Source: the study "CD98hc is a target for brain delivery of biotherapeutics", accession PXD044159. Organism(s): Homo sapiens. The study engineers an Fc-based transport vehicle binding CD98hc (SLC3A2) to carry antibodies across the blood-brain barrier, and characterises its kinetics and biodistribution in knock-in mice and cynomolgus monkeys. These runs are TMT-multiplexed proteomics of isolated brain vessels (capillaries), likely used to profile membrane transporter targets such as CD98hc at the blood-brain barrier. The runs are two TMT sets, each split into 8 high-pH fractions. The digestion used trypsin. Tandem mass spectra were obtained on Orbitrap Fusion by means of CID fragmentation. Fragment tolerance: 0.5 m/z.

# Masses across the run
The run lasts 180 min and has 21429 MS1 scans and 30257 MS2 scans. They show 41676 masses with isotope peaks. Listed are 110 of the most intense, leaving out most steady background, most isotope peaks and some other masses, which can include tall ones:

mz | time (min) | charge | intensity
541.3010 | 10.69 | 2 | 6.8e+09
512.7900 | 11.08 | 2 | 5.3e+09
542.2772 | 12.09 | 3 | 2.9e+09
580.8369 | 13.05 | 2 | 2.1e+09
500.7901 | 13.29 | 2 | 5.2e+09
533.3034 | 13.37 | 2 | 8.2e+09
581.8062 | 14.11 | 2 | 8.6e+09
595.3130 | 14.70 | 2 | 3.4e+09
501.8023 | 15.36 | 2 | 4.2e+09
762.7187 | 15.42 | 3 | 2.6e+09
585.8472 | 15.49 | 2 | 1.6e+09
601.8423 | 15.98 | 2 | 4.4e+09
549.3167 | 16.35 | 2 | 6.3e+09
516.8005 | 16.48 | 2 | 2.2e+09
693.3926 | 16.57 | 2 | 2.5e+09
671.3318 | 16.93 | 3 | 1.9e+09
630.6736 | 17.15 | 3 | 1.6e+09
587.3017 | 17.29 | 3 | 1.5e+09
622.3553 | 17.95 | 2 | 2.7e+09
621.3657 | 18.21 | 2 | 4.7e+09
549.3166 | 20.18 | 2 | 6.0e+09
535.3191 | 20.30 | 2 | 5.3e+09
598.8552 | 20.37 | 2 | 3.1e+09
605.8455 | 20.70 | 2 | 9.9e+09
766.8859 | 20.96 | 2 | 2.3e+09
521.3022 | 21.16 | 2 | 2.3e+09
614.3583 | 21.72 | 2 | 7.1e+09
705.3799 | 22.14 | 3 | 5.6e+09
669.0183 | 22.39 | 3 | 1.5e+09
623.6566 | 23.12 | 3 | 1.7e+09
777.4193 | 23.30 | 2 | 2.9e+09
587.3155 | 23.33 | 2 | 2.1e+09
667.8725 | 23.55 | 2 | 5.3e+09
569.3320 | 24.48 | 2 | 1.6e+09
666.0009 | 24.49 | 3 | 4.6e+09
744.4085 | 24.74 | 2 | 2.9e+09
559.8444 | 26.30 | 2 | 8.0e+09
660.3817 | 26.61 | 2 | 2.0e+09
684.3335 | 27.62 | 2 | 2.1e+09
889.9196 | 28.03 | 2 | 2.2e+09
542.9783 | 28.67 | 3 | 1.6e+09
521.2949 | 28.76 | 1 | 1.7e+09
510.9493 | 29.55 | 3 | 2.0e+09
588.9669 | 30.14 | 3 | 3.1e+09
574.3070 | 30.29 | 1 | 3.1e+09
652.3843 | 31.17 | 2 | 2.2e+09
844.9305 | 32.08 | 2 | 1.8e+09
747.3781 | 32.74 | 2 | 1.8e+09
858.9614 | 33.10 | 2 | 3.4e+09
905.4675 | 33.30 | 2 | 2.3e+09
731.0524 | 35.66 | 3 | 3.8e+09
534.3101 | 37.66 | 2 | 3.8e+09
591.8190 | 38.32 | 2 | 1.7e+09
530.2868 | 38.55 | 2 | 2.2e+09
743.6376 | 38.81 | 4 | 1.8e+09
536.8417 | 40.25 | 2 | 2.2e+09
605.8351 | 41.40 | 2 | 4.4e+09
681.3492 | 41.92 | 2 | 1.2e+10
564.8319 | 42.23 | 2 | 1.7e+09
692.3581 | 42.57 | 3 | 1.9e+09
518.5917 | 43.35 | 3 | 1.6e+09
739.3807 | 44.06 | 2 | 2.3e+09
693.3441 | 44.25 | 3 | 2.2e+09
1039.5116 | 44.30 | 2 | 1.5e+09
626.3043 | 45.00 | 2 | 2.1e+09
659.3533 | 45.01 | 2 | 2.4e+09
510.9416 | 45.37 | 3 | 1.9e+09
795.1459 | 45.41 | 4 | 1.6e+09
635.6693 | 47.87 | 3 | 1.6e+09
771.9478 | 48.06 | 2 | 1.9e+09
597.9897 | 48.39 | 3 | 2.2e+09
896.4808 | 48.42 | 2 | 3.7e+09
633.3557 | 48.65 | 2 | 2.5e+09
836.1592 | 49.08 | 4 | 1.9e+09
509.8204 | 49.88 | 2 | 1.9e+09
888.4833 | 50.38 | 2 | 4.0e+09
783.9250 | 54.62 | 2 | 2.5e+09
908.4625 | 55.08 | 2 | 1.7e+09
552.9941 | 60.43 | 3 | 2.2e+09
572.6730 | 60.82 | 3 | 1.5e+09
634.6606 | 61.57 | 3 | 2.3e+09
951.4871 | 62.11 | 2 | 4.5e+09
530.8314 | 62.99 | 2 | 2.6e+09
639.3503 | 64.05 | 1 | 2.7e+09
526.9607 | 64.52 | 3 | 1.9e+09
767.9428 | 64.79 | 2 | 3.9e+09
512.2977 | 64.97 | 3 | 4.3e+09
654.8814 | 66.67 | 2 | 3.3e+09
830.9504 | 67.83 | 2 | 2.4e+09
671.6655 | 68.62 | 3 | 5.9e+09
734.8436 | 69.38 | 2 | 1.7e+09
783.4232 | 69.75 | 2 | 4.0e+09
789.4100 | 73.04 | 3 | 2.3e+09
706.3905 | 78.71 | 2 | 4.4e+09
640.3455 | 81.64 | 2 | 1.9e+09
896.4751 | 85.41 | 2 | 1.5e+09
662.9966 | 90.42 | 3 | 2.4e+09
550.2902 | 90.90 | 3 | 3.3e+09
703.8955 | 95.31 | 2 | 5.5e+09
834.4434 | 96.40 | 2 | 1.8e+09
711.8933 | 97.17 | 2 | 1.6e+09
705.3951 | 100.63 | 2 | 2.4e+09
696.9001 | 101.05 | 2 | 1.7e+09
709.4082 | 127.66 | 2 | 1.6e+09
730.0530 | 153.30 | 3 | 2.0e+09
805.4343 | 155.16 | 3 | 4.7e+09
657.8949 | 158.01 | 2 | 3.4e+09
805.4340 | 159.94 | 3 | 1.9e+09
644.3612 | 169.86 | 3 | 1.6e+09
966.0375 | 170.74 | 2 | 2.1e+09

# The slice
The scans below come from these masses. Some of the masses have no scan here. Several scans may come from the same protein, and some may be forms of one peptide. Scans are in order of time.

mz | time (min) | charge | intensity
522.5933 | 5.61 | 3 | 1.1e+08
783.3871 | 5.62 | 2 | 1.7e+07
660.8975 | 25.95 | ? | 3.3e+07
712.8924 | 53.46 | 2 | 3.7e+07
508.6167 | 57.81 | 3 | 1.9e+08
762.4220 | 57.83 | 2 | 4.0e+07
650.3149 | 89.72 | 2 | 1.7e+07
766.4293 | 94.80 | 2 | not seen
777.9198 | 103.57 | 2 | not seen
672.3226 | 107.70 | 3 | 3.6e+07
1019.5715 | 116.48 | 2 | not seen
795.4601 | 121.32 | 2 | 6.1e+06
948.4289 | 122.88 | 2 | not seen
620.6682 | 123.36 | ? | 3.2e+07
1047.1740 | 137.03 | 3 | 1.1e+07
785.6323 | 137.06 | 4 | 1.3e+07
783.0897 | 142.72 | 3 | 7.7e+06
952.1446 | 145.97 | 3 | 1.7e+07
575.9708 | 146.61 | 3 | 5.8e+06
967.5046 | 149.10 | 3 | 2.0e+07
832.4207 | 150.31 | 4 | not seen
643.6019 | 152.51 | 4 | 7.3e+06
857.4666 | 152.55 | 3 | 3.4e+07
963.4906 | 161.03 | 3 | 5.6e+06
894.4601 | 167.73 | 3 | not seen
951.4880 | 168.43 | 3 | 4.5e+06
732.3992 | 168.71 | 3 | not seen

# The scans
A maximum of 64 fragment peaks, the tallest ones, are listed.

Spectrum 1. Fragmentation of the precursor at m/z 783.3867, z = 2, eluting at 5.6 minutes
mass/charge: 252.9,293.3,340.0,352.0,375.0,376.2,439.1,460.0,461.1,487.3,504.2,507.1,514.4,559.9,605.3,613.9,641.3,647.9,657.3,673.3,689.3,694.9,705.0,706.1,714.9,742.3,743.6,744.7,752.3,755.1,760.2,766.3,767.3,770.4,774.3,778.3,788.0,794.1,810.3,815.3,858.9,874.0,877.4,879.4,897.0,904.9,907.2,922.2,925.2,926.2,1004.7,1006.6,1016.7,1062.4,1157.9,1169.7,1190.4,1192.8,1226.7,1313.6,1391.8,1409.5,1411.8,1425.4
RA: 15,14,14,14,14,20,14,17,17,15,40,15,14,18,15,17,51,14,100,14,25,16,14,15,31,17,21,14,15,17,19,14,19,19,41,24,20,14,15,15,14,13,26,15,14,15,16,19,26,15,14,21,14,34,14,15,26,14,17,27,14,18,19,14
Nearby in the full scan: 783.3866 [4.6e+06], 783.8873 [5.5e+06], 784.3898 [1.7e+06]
Call: HDSGYEVHHQK[+229.1629] (secure, 99%)
Identified fragments: y1 +K[+229.1629] = 376.2; y2 +Q = 504.2; y3 +H = 641.3; y4 +H = 778.3; y5 +V = 877.4; y6 +E = 1006.6; y7 +Y = 1169.7; y8 +G = 1226.7; y8^2 = 613.9; y9 +S = 1313.6; y9^2 = 657.3; y10^2 +D = 714.9; b2 +HD = 252.9; b3 +S = 340.0; b6 +GYE = 689.3; b8 +VH = 925.2; b9 +H = 1062.4; b10 +Q = 1190.4; b8-H2O = 907.2; a7 or y4-H2O = 760.2; p-H2O^2 = 774.3; b8+i = 926.2

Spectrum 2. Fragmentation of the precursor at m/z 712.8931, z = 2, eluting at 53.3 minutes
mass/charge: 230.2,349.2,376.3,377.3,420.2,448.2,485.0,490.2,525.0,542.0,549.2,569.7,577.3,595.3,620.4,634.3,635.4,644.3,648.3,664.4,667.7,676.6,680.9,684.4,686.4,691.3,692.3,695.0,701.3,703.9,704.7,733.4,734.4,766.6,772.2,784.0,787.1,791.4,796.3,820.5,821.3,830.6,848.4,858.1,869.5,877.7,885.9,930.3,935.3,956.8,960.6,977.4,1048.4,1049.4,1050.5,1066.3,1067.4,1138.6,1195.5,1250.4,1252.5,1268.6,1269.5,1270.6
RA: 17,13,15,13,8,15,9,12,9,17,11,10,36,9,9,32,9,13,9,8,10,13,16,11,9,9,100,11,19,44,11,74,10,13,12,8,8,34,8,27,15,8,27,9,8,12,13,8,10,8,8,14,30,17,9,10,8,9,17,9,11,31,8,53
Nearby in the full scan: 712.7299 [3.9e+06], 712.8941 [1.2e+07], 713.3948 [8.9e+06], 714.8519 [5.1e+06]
Call: [+229.1629]-FAEDVGSNK[+229.1629] (secure, 99%)
Identified fragments: y1 +K[+229.1629] = 376.3; y2 +N = 490.2; y3 +S = 577.3; y4 +G = 634.3; y5 +V = 733.4; y7 +ED = 977.4; y8 +A = 1048.4; y8^2 = 525.0; b2 +[+229.1629]-FA = 448.2; b4 +ED = 692.3; b5 +V = 791.4; b7 +GS = 935.3; a1 = 349.2; a2 = 420.2; a3 = 549.2; y6 or b6 = 848.4; p-H2O^2 = 703.9; y4+i = 635.4; y5+i = 734.4

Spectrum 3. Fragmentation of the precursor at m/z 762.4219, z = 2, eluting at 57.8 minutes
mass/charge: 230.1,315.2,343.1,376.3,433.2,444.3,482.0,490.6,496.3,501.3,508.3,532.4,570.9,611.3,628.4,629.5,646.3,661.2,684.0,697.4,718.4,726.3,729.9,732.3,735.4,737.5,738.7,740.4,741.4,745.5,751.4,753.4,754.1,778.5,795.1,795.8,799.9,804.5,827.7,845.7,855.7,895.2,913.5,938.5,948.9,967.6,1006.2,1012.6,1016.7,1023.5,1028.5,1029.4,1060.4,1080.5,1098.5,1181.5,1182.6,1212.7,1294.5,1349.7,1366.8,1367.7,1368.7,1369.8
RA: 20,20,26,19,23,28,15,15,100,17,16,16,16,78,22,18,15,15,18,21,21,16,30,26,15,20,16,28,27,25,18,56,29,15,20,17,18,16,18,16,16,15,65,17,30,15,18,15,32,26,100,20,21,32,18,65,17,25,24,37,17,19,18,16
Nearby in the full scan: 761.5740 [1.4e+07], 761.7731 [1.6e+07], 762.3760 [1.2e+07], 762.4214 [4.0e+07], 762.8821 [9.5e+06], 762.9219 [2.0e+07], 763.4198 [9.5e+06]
Call: [+229.1629]-LTGPVTDDALHR (secure, 99%)
Identified fragments: y4 = 496.3; y5 +D = 611.3; y6 +D = 726.3; y9 +PVT = 1023.5; y10 +G = 1080.5; y11 +T = 1181.5; b1 +[+229.1629]-L = 343.1; b2 +T = 444.3; b3 +G = 501.3; b5 +PV = 697.4; b7 +TD = 913.5; b8 +D = 1028.5; b10 +AL = 1212.7; b11 +H = 1349.7; a1 = 315.2; p-H2O^2 = 753.4; b8+i = 1029.4; y11+i = 1182.6

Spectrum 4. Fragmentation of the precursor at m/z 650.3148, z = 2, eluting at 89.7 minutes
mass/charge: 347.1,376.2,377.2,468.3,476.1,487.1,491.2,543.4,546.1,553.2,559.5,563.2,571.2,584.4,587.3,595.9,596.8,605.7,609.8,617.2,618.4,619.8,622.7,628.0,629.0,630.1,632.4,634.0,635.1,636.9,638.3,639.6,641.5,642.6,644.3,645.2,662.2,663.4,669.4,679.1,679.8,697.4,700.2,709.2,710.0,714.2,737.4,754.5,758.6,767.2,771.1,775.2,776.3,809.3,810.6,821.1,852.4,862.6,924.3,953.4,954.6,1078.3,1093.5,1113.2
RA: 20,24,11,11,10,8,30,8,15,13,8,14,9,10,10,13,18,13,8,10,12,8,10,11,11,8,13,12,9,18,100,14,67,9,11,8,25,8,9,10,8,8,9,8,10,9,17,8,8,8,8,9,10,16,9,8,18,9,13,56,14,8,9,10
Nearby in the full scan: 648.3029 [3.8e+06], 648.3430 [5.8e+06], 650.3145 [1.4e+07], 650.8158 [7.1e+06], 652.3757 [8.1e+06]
Call: WC[+57.0215]TDVFDK[+229.1629] (secure, 99%)
Identified fragments: y1 +K[+229.1629] = 376.2; y2 +D = 491.2; y3 +F = 638.3; y4 +V = 737.4; y5 +D = 852.4; y6 +T = 953.4; b2 +WC[+57.0215] = 347.1; b4 +TD = 563.2; b5 +V = 662.2; b6 +F = 809.3; b7 +D = 924.3; p-H2O^2 = 641.5; b5+i = 663.4

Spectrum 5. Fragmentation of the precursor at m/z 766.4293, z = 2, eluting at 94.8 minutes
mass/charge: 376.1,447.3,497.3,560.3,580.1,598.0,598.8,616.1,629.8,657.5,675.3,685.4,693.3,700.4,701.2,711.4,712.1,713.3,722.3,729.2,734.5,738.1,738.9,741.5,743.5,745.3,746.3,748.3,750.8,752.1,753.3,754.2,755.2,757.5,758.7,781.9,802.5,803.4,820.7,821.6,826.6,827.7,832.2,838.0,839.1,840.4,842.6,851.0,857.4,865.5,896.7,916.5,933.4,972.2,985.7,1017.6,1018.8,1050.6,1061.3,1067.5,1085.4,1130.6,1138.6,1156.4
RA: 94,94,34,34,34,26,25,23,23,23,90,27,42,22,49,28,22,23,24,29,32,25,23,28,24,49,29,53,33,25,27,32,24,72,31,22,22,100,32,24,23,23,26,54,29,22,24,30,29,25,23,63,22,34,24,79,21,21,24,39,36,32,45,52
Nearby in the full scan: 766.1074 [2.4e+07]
Call: EGSQLTLQDLAK[+229.1629] (secure, 99%)
Identified fragments: y1 +K[+229.1629] = 376.1; y2 +A = 447.3; y3 +L = 560.3; y4 +D = 675.3; y5 +Q = 803.4; y6 +L = 916.5; y7 +T = 1017.6; y8 +L = 1130.6; y9^2 +Q = 629.8; b6 = 616.1; b7 +L = 729.2; b8 +Q = 857.4; b9 +D = 972.2; b10 +L = 1085.4; b11 +A = 1156.4; b7-H2O = 711.4; p-H2O^2 = 757.5

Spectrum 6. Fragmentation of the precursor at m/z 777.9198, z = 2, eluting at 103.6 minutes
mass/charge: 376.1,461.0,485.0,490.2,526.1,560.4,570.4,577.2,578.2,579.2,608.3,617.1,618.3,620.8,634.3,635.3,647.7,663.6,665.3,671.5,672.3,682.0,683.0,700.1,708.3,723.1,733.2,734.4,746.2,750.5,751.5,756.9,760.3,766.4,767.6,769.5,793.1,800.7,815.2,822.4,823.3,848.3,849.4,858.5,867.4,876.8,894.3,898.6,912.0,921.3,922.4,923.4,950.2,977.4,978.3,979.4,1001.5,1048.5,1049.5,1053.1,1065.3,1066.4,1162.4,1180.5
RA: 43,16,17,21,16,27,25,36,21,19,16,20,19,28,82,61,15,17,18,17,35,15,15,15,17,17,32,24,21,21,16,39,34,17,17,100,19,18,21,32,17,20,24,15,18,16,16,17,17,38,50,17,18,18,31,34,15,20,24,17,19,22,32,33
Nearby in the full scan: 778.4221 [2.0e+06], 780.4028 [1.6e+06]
Relative to scan 2, this peptide measures about 130.05 Da heavier. Recurring here: that scan's y1, y2, y3, y4, y5, y7 and y8. Shifted by that mass: that scan's b4 to 822.4 (b7 here), b5 to 921.3 (b8 here), b7 to 1065.3 (b10 here).
Call: LVFFAEDVGSNK[+229.1629] (secure, 99%)
Identified fragments: y1 +K[+229.1629] = 376.1; y2 +N = 490.2; y3 +S = 577.2; y4 +G = 634.3; y5 +V = 733.2; y6 +D = 848.3; y7 +E = 977.4; y8 +A = 1048.5; b7 = 822.4; b8 +V = 921.3; b9 +G = 978.3; b10 +S = 1065.3; y4-NH3 = 617.1; b7+i = 823.3

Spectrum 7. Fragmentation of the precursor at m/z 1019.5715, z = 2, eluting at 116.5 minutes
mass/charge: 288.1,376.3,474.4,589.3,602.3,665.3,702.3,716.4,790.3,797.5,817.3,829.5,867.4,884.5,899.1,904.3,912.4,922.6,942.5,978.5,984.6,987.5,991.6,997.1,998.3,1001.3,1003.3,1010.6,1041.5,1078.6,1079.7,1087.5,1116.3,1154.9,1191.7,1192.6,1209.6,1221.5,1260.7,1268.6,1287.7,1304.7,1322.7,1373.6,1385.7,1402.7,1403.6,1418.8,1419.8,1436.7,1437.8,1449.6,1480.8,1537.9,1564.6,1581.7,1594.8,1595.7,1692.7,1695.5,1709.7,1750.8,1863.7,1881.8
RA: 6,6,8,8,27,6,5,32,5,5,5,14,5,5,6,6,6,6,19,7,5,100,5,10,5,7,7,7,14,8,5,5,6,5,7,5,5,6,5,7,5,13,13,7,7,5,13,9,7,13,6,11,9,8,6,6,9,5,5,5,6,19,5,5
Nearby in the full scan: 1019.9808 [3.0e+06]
Call: TLASAGGPDNLVLLNPEK[+229.1629] (secure, 99%)
Identified fragments: y1 +K[+229.1629] = 376.3; y3 +PE = 602.3; y4 +N = 716.4; y5 +L = 829.5; y6 +L = 942.5; y7 +V = 1041.5; y8 +L = 1154.9; y9 +N = 1268.6; y11 +PD = 1480.8; y12 +G = 1537.9; y13 +G = 1594.8; y16^2 +ASA = 912.4; b10 = 884.5; b13 +LVL = 1209.6; b14 +L = 1322.7; b15 +N = 1436.7; b10-NH3 = 867.4; b12-H2O = 1078.6; b13-H2O = 1191.7; b14-H2O = 1304.7; b15-H2O = 1418.8; p-H2O^2 = 1010.6; b12-H2O+i = 1079.7; b15+i = 1437.8; y13+i = 1595.7

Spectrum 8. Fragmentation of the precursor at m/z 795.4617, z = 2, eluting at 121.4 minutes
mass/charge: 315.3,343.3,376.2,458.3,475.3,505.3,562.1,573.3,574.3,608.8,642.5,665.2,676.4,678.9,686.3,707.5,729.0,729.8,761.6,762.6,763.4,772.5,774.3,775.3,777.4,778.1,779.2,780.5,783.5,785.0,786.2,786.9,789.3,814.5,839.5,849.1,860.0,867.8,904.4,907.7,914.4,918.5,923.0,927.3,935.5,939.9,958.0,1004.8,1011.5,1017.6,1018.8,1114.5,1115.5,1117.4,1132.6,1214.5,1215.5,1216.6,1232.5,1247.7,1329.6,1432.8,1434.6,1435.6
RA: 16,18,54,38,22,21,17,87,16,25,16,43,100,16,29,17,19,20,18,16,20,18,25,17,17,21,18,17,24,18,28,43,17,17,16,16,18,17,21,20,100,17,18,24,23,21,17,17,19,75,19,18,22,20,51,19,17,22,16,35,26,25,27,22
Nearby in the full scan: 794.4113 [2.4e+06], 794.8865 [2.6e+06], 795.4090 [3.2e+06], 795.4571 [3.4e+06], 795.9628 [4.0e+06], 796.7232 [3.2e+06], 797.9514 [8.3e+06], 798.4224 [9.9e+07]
Call: [+229.1629]-IDDLIDNSVK[+229.1629] (secure, 99%)
Identified fragments: y1 +K[+229.1629] = 376.2; y2 +V = 475.3; y4 +NS = 676.4; y6 +ID = 904.4; y7 +L = 1017.6; y8 +D = 1132.6; y9 +D = 1247.7; b1 +[+229.1629]-I = 343.3; b2 +D = 458.3; b3 +D = 573.3; b4 +L = 686.3; b6 +ID = 914.4; b8 +NS = 1115.5; b9 +V = 1214.5; y5-NH3 = 774.3; b7-NH3 = 1011.5; a1 = 315.3; p-H2O^2 = 786.9; b3+i = 574.3; y7+i = 1018.8; b9+i = 1215.5

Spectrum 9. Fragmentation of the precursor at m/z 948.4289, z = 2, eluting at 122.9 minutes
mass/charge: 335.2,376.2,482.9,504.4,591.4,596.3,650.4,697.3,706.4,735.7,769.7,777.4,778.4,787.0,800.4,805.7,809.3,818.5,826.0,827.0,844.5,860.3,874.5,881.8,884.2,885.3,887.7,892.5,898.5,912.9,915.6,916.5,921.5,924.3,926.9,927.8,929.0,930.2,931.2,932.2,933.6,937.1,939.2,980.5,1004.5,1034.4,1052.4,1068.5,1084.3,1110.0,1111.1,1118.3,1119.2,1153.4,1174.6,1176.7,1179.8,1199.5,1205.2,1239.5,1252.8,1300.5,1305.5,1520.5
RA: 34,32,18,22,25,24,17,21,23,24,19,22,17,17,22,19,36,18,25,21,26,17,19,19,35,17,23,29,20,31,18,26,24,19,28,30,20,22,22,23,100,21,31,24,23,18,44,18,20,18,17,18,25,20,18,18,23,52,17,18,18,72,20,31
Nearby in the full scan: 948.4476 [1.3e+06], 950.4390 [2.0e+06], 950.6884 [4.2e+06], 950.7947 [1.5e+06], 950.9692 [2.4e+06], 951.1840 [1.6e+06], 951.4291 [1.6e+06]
Call: DYFGLTFC[+57.0215]DADSQK[+229.1629] (probable, 90%)
Identified fragments: y1 +K[+229.1629] = 376.2; y2 +Q = 504.4; y3 +S = 591.4; y4 +D = 706.4; y5 +A = 777.4; y6 +D = 892.5; y7 +C[+57.0215] = 1052.4; y8 +F = 1199.5; y9 +T = 1300.5; y11^2 +GL = 735.7; y12^2 +F = 809.3; b5 = 596.3; b6 +T = 697.3; b7 +F = 844.5; b8 +C[+57.0215] = 1004.5; b11 +DAD = 1305.5; b13 +SQ = 1520.5; p-H2O^2 = 939.2

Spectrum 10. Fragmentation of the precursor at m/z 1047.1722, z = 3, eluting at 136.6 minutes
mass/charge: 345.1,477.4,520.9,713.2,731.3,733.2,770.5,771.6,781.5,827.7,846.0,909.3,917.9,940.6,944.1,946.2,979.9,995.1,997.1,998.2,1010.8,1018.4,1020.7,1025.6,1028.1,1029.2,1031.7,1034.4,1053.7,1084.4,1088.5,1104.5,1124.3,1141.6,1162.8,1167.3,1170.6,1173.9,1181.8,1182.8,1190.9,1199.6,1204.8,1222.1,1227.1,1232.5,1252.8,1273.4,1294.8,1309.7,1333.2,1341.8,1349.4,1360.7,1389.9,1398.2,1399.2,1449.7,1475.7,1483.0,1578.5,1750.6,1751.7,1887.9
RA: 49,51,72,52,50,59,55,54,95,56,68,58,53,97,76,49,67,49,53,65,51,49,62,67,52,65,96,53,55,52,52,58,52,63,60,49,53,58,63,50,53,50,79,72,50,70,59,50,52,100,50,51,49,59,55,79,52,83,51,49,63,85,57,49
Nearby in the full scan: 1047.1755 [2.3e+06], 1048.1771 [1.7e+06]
Call: [+229.1629]-LGQLEGLLQAHGDEGC[+57.0215]GAC[+57.0215]GGVQEELGR (secure, 99%)
Identified fragments: y3 +LGR = 345.1; y6 +QEE = 731.3; y10 = 1104.5; y12 +GA = 1232.5; y14 +GC[+57.0215] = 1449.7; y15 +E = 1578.5; y17 +GD = 1750.6; y18 +H = 1887.9; y19^2 +A = 979.9; b5 = 770.5; b7 +GL = 940.6; b8 +L = 1053.7; b9 +Q = 1181.8; b10 +A = 1252.8; b11 +H = 1389.9; b14^2 +GDE = 846.0; b18^2 = 1018.4; b22^2 = 1204.8; b25^2 +QEE = 1398.2; b27^2 +LG = 1483.0; b9+i = 1182.8; y17+i = 1751.7

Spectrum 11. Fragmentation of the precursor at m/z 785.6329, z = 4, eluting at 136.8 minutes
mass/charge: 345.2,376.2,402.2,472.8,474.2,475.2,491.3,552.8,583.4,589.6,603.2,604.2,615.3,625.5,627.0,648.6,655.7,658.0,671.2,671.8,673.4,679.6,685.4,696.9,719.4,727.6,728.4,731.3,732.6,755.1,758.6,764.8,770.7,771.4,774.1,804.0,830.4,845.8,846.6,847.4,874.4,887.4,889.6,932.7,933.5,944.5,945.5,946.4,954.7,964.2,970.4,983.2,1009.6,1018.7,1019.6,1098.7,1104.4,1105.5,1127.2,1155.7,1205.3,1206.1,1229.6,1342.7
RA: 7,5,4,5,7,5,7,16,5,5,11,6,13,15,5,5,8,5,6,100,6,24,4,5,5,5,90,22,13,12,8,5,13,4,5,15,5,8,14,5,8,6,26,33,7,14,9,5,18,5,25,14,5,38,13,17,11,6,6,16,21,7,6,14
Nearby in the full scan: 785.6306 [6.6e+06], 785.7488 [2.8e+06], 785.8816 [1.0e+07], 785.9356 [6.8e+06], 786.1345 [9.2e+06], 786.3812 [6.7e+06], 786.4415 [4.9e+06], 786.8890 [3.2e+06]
Same neutral mass as scan 10, at another charge and at about the same time. The peaks in common include scan 10's b18^2, b22^2, y3, y6 and y10.
Call: [+229.1629]-LGQLEGLLQAHGDEGC[+57.0215]GAC[+57.0215]GGVQEELGR (secure, 99%)
Identified fragments: y3 +LGR = 345.2; y4 +E = 474.2; y5 +E = 603.2; y6 +Q = 731.3; y7 +V = 830.4; y8 +G = 887.4; y9^2 +G = 472.8; y10 +C[+57.0215] = 1104.4; y10^2 = 552.8; b15^2 = 874.4; b16^2 +C[+57.0215] = 954.7; b17^2 +G = 983.2; b18^2 +A = 1018.7; b19^2 +C[+57.0215] = 1098.7; b20^2 +G = 1127.2; b21^2 +G = 1155.7; b22^2 +V = 1205.3; y9 or y18^2 = 944.5; y5+i = 604.2; y10+i = 1105.5

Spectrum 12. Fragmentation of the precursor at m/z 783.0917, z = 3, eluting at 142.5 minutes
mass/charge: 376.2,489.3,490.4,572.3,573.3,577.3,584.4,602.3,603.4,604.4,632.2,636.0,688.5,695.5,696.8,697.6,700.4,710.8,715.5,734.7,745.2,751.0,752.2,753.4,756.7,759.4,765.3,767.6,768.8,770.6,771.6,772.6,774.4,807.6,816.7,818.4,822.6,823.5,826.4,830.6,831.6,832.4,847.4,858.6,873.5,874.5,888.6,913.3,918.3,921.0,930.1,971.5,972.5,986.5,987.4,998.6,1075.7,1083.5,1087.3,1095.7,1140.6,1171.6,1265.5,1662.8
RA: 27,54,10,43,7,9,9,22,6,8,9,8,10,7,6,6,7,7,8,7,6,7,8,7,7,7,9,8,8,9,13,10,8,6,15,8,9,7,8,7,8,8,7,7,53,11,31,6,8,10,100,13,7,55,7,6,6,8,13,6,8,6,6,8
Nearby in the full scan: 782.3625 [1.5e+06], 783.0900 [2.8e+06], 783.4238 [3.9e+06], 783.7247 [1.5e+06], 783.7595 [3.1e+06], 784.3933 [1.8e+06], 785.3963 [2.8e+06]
Call: LFLNETQTQEITEDIPVK[+229.1629] (probable, 85%); [+229.1629]-PSGLTRSTSM[+15.9949]LISSGHNK[+229.1629] (outside chance, 5%)
More than one peptide fits the precursor and some of the fragments.
Identified fragments under the best match: y1 +K[+229.1629] = 376.2; y3 +PV = 572.3; y14^2 = 930.1; b9 = 1075.7; b13^2 = 774.4; b14 +D = 1662.8; b14^2 = 832.4; b15^2 +I = 888.6; b17^2 +PV = 986.5; b6-H2O = 700.4; b13-H2O^2 = 765.3; a7 = 818.4; y3+i = 573.3

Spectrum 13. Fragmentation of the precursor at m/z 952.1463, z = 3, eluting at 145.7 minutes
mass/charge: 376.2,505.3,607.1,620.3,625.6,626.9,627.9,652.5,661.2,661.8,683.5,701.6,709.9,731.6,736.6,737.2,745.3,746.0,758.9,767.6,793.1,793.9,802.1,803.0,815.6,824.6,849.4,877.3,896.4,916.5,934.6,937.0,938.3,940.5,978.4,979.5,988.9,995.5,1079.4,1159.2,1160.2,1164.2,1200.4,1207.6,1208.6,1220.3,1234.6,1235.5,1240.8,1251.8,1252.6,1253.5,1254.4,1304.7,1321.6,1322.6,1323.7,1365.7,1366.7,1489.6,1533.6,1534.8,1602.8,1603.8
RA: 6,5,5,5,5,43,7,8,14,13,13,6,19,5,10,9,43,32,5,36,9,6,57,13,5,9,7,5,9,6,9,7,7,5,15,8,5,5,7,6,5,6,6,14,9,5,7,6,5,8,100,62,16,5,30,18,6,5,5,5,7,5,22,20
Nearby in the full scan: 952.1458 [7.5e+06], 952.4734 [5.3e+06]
Call: [+229.1629]-EVDYLETQNPALPC[+57.0215]VEFDEK[+229.1629] (secure, 99%)
Identified fragments: y1 +K[+229.1629] = 376.2; y2 +E = 505.3; y3 +D = 620.3; y5 +EF = 896.4; y6 +V = 995.5; y8 +PC[+57.0215] = 1252.6; y8^2 = 626.9; y9 +L = 1365.7; y9^2 = 683.5; y11 +PA = 1533.6; y11^2 = 767.6; y12^2 +N = 824.6; b5 = 849.4; b8 +ETQ = 1207.6; b9 +N = 1321.6; b11 +PA = 1489.6; b11^2 = 745.3; b12 +L = 1602.8; b12^2 = 802.1; y8-H2O = 1234.6; b11-H2O^2 = 736.6; b12-H2O^2 = 793.1; b10^2 or y10-H2O^2 = 709.9; b8+i = 1208.6; y8+i = 1253.5; b9+i = 1322.6; y9+i = 1366.7; y11+i = 1534.8; b12+i = 1603.8

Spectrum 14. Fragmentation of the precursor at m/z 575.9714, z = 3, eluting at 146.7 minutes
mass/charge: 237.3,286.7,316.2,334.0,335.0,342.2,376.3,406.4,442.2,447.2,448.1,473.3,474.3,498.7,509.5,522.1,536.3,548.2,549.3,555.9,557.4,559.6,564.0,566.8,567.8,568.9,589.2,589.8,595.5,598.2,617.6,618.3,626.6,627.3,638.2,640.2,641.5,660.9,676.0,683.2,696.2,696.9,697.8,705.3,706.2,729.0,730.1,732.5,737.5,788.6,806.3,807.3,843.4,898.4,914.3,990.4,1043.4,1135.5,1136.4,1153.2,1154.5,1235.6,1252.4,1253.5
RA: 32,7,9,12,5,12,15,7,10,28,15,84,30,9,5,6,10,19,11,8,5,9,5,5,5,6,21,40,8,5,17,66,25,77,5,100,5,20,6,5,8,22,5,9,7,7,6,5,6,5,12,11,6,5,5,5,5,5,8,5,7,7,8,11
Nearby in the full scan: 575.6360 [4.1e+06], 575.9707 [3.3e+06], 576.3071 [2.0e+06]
Call: EYLPIGGLAEFC[+57.0215]K[+229.1629] (favoured, 70%); something else (outside chance, 30%)
Identified fragments: y1 +K[+229.1629] = 376.3; y2 +C[+57.0215] = 536.3; y3 +F = 683.2; y3^2 = 342.2; y5^2 +AE = 442.2; y6^2 +L = 498.7; y8^2 +GG = 555.9; y10^2 +PI = 660.9; b8 = 843.4; b9 +A = 914.3; b10 +E = 1043.4; b12^2 +FC[+57.0215] = 676.0

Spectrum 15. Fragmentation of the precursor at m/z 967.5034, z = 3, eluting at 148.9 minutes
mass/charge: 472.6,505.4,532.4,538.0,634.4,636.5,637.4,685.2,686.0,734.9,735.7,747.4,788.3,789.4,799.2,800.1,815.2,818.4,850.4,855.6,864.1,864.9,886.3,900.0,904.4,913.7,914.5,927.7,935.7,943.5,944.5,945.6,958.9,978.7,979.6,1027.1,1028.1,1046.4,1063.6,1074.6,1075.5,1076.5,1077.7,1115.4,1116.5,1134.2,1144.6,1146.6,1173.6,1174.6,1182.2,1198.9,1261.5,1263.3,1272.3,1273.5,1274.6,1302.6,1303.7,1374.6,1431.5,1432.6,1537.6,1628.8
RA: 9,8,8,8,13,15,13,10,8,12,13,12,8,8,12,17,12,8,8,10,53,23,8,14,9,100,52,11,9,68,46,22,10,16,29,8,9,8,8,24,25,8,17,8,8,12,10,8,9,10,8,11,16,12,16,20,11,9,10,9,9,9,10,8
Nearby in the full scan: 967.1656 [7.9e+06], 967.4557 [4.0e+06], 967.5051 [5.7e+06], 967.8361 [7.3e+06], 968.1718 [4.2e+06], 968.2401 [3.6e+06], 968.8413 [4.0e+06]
Call: [+229.1629]-VWAHYEEQPVEEVMPVLEEK[+229.1629] selected as M+1 (outside chance, 20%); [+229.1629]-VWAHYEEQ[+0.9840]PVEEVMPVLEEK[+229.1629] (outside chance, 20%); something else (uncertain, 60%)
The extra dalton could be deamidation or an isotope peak.
Identified fragments under the best match: y2 +EK[+229.1629] = 505.4; y3 +E = 634.4; y4 +L = 747.4; y6 +PV = 943.5; y7 +M = 1074.6; y7^2 = 538.0; y8 +V = 1173.6; y9 +E = 1302.6; b5 = 886.3; b7 +EE = 1144.6; b10^2 +QPV = 734.9; b12^2 +EE = 864.1; b13^2 +V = 913.7; y6+i = 944.5

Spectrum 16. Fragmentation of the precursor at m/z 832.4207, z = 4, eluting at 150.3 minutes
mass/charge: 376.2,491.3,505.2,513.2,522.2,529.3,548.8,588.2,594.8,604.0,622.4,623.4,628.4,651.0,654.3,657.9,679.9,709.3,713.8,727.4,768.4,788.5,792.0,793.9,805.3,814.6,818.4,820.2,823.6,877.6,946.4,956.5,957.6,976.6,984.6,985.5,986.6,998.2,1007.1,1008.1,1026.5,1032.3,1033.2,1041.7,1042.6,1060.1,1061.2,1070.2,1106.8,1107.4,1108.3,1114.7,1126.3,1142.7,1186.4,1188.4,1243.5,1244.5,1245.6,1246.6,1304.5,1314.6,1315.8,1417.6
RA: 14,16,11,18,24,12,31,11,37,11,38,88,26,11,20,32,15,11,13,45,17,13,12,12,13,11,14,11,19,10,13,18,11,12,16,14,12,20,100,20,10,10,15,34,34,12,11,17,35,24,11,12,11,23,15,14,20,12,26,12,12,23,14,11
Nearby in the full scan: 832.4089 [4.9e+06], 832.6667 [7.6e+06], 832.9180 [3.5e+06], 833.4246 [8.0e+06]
Call: [+229.1629]-DLAVVTQSAEAPAEEDLLGPNC[+57.0215]YYDK[+229.1629] (secure, 99%)
Identified fragments: y1 +K[+229.1629] = 376.2; y2 +D = 491.3; y3 +Y = 654.3; y7 = 1188.4; y7^2 = 594.8; y8 +G = 1245.6; y8^2 = 623.4; y9^2 +L = 679.9; y11^2 +DL = 793.9; y15^2 = 1007.1; y16^2 +A = 1042.6; y17^2 +E = 1106.8; y18^2 +A = 1142.7; b3 +[+229.1629]-DLA = 529.3; b4 +V = 628.4; b5 +V = 727.4; b7 +TQ = 956.5; b9 +SA = 1114.7; b10^2 +E = 622.4; b11 +A = 1314.6; b11^2 = 657.9; b18^2 = 1041.7; b19^2 +G = 1070.2; b7+i = 957.6; y8+i = 1246.6; b11+i = 1315.8

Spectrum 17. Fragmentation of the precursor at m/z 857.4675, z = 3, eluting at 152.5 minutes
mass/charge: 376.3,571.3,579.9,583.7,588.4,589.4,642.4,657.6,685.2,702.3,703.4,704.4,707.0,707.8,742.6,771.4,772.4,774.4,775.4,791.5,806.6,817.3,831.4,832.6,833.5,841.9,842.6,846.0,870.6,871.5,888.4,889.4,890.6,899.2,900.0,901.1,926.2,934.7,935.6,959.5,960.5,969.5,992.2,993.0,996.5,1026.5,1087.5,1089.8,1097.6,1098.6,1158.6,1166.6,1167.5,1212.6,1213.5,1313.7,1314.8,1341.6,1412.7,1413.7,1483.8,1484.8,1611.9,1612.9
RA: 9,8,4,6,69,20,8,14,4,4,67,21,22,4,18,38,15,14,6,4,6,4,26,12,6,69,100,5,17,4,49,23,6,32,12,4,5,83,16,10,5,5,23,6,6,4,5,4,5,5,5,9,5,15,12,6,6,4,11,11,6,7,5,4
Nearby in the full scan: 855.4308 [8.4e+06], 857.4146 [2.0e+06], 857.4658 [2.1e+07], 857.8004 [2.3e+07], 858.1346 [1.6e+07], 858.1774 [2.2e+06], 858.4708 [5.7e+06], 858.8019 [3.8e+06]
Call: [+229.1629]-GLELEPGAGLFVAQAGGADPDK[+229.1629] (secure, 99%)
Identified fragments: y1 +K[+229.1629] = 376.3; y3 +PD = 588.4; y4 +D = 703.4; y5 +A = 774.4; y6 +G = 831.4; y7 +G = 888.4; y8 +A = 959.5; y9 +Q = 1087.5; y10 +A = 1158.6; y10^2 = 579.9; b4 = 642.4; b5 +E = 771.4; b8 +PGA = 996.5; b10 +GL = 1166.6; b11 +F = 1313.7; b11^2 = 657.6; b12 +V = 1412.7; b12^2 = 707.0; b13 +A = 1483.8; b13^2 = 742.6; b14 +Q = 1611.9; b14^2 = 806.6; b15^2 +A = 841.9; b16^2 +G = 870.6; b17^2 +G = 899.2; b18^2 +A = 934.7; b19^2 +D = 992.2; y3+i = 589.4; y4+i = 704.4; b5+i = 772.4; y5+i = 775.4; y6+i = 832.6; y7+i = 889.4; y8+i = 960.5; b10+i = 1167.5; b11+i = 1314.8; b12+i = 1413.7; b13+i = 1484.8; b14+i = 1612.9

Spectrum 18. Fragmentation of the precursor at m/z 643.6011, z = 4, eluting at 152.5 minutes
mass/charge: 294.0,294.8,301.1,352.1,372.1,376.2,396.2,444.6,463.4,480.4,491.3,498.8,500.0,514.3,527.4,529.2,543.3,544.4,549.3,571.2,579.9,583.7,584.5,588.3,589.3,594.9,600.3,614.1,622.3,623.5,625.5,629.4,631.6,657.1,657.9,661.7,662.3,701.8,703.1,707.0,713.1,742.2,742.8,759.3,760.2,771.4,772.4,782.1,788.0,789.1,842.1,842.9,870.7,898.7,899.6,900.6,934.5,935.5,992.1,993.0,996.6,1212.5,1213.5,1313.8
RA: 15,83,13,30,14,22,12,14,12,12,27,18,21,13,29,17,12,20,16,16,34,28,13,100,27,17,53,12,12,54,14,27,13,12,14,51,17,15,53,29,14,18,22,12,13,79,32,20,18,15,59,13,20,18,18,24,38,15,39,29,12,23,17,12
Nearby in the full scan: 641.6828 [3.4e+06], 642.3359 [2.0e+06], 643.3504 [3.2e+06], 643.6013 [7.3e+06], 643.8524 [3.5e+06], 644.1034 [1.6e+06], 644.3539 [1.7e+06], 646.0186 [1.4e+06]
Call: [+229.1629]-GLELEPGAGLFVAQAGGADPDK[+229.1629] selected as M+1 (probable, 90%)
Identified fragments: y1 +K[+229.1629] = 376.2; y2 +D = 491.3; y3 +P = 588.3; y3^2 = 294.8; y4^2 +D = 352.1; y8^2 = 480.4; y9^2 +Q = 544.4; y10^2 +A = 579.9; y11^2 +V = 629.4; y13^2 +LF = 759.3; y14^2 +G = 788.0; y17^2 +PGA = 900.6; b3 +[+229.1629]-GLE = 529.2; b5 +LE = 771.4; b8 +PGA = 996.6; b11 +GLF = 1313.8; b12^2 +V = 707.0; b15^2 +AQA = 842.1; b16^2 +G = 870.7; b18^2 +GA = 934.5; b19^2 +D = 992.1; y12^2 or y4 = 703.1; y3+i = 589.3; b5+i = 772.4

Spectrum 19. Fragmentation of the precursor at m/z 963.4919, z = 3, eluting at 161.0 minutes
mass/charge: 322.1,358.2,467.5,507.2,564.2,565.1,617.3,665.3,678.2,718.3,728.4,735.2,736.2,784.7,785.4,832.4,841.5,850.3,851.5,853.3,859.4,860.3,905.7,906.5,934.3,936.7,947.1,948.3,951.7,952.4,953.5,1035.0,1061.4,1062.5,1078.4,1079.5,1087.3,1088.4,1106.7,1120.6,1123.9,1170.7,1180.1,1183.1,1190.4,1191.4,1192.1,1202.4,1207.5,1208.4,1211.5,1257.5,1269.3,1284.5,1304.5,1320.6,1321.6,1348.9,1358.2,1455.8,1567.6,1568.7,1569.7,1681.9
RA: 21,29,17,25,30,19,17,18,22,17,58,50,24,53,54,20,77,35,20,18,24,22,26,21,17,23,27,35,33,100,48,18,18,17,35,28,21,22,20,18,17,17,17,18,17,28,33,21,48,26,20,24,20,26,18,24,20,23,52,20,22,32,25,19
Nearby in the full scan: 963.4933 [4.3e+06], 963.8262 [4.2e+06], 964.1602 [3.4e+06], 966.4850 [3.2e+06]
Call: [+229.1629]-QPPLSTVPADGYILELDDGNGGQFR (secure, 99%)
Identified fragments: y2 +FR = 322.1; y4 +GQ = 507.2; y5 +G = 564.2; y6 +N = 678.2; y7 +G = 735.2; y8 +D = 850.3; y10 +LD = 1078.4; y11 +E = 1207.5; y12 +L = 1320.6; b1 +[+229.1629]-Q = 358.2; b4 +PPL = 665.3; b6 +ST = 853.3; b7 +V = 952.4; b9 +PA = 1120.6; b12 +DGY = 1455.8; b12^2 = 728.4; b13 +I = 1568.7; b13^2 = 785.4; b14 +L = 1681.9; b14^2 = 841.5; b21^2 = 1191.4; b23^2 +GQ = 1284.5; b24^2 +F = 1358.2; y9-NH3 = 948.3; y10-NH3 = 1061.4; y11-NH3 = 1190.4; y7+i = 736.2; y8+i = 851.5; b7+i = 953.5; y10+i = 1079.5; y11+i = 1208.4; y12+i = 1321.6; b13+i = 1569.7

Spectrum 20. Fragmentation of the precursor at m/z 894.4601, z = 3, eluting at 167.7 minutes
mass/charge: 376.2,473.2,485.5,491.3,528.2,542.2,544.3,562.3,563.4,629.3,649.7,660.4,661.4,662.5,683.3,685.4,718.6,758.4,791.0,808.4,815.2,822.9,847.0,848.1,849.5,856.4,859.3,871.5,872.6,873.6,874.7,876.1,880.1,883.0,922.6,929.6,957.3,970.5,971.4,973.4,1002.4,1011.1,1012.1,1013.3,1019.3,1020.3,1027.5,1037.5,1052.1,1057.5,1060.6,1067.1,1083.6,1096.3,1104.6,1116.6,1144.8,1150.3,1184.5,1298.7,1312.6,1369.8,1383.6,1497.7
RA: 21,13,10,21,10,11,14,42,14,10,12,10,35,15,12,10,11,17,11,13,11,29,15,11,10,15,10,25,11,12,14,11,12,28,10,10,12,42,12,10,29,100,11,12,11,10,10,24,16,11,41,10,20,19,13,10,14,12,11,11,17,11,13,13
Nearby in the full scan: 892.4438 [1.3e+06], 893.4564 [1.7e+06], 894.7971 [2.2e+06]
Call: [+229.1629]-EENGVLVLNDANFDNFVADK[+229.1629] (probable, 90%)
Identified fragments: y1 +K[+229.1629] = 376.2; y2 +D = 491.3; y3 +A = 562.3; y4 +V = 661.4; y5 +F = 808.4; y6 +N = 922.6; y7 +D = 1037.5; y8 +F = 1184.5; y9 +N = 1298.7; y10 +A = 1369.8; y10^2 = 685.4; y13^2 +LND = 856.4; b5 = 758.4; b7 +LV = 970.5; b8 +L = 1083.6; b10 +ND = 1312.6; b11 +A = 1383.6; b12 +N = 1497.7; b13^2 +F = 822.9; b16^2 +DNF = 1011.1; b17^2 +V = 1060.6; b18^2 +A = 1096.3; y2-H2O = 473.2; y3-H2O = 544.3; y12-H2O^2 = 791.0; b11-H2O^2 = 683.3; b6 or b14-H2O^2 = 871.5; y3+i = 563.4; y4+i = 662.5; b7+i = 971.4

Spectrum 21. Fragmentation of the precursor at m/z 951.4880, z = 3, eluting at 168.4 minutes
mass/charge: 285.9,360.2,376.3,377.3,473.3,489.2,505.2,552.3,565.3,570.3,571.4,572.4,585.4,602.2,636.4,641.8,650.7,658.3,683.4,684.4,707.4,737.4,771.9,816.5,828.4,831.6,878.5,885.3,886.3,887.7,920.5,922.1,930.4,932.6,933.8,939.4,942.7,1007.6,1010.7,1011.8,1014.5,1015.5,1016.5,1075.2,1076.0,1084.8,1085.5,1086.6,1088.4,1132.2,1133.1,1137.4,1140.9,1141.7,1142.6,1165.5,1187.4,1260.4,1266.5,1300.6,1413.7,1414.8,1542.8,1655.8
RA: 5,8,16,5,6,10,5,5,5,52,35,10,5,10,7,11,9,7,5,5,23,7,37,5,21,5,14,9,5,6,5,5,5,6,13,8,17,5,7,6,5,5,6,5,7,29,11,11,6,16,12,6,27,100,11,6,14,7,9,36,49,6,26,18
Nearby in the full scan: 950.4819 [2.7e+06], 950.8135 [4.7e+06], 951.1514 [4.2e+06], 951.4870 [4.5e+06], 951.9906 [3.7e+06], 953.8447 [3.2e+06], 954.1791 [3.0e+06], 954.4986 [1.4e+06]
Call: unassigned

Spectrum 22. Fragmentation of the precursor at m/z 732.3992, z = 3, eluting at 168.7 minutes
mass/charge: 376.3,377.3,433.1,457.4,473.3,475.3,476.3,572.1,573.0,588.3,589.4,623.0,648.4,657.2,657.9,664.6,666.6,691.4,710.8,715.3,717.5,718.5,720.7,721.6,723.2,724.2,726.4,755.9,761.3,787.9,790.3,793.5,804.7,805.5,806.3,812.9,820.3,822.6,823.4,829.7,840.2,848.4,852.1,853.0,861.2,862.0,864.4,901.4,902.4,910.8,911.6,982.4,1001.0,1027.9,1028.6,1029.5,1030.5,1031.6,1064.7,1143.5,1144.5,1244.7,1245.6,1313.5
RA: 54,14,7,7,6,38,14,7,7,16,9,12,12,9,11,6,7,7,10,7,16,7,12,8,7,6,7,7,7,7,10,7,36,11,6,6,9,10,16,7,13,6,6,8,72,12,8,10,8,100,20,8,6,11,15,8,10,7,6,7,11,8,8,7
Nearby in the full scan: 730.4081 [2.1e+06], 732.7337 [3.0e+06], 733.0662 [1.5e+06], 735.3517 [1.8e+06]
Call: [+229.1629]-DGDESSPILTSFELVK[+229.1629] (secure, 99%)
Identified fragments: y1 +K[+229.1629] = 376.3; y2 +V = 475.3; y3 +L = 588.3; y4 +E = 717.5; y5 +F = 864.4; y13^2 = 840.2; b6 = 820.3; b8 +PI = 1030.5; b9 +L = 1143.5; b10 +T = 1244.7; b10^2 = 623.0; b13^2 +SFE = 804.7; b14^2 +L = 861.2; b15^2 +V = 910.8; y2-H2O = 457.4; b5-H2O = 715.3; b15-H2O^2 = 901.4; y1+i = 377.3; y2+i = 476.3; y4+i = 718.5; b8+i = 1031.6

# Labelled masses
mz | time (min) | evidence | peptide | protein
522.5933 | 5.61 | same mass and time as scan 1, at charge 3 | HDSGYEVHHQK[+229.1629] | APP
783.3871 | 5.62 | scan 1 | HDSGYEVHHQK[+229.1629] | APP
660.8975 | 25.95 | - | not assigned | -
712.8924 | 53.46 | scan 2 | [+229.1629]-FAEDVGSNK[+229.1629] | APP
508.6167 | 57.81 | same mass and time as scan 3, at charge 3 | [+229.1629]-LTGPVTDDALHR | RASIP1
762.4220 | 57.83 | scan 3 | [+229.1629]-LTGPVTDDALHR | RASIP1
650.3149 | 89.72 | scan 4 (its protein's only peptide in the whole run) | WC[+57.0215]TDVFDK[+229.1629] | HSPA12A (rests on one peptide)
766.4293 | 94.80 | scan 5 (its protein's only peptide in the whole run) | EGSQLTLQDLAK[+229.1629] | GGT5 (rests on one peptide)
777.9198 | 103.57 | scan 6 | LVFFAEDVGSNK[+229.1629] | APP
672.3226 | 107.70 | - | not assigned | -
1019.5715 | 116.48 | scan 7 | TLASAGGPDNLVLLNPEK[+229.1629] | ADD1
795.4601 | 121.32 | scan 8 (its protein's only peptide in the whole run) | [+229.1629]-IDDLIDNSVK[+229.1629] | CADPS2 (rests on one peptide)
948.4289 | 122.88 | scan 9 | DYFGLTFC[+57.0215]DADSQK[+229.1629] | EPB41L1
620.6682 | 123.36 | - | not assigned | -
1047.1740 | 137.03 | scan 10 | [+229.1629]-LGQLEGLLQAHGDEGC[+57.0215]GAC[+57.0215]GGVQEELGR | EMILIN1
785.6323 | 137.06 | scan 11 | [+229.1629]-LGQLEGLLQAHGDEGC[+57.0215]GAC[+57.0215]GGVQEELGR | EMILIN1
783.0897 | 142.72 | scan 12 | LFLNETQTQEITEDIPVK[+229.1629] | IARS1
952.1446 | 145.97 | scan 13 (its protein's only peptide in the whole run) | [+229.1629]-EVDYLETQNPALPC[+57.0215]VEFDEK[+229.1629] | OLFML3 (rests on one peptide)
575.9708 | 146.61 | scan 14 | EYLPIGGLAEFC[+57.0215]K[+229.1629] (uncertain) | GOT2, if the peptide is right
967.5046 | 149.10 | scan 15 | [+229.1629]-VWAHYEEQPVEEVMPVLEEK[+229.1629] selected as M+1 (only a guess) | SND1, if the peptide is right
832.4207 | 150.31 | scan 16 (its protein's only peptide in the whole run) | [+229.1629]-DLAVVTQSAEAPAEEDLLGPNC[+57.0215]YYDK[+229.1629] | LSM14B (rests on one peptide)
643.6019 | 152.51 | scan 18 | [+229.1629]-GLELEPGAGLFVAQAGGADPDK[+229.1629] selected as M+1 | COL18A1
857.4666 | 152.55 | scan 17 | [+229.1629]-GLELEPGAGLFVAQAGGADPDK[+229.1629] | COL18A1
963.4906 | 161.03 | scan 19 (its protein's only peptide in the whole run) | [+229.1629]-QPPLSTVPADGYILELDDGNGGQFR | TRIM9 (rests on one peptide)
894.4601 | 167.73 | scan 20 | [+229.1629]-EENGVLVLNDANFDNFVADK[+229.1629] | PDIA4
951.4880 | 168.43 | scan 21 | not assigned | -
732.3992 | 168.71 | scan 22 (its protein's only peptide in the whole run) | [+229.1629]-DGDESSPILTSFELVK[+229.1629] | PIK3C3 (rests on one peptide)

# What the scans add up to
- Scans 1, 2 and 6: 3 peptides of Amyloid-beta precursor protein (APP, P05067). These scans cover residues 677-699 of its 770 residues.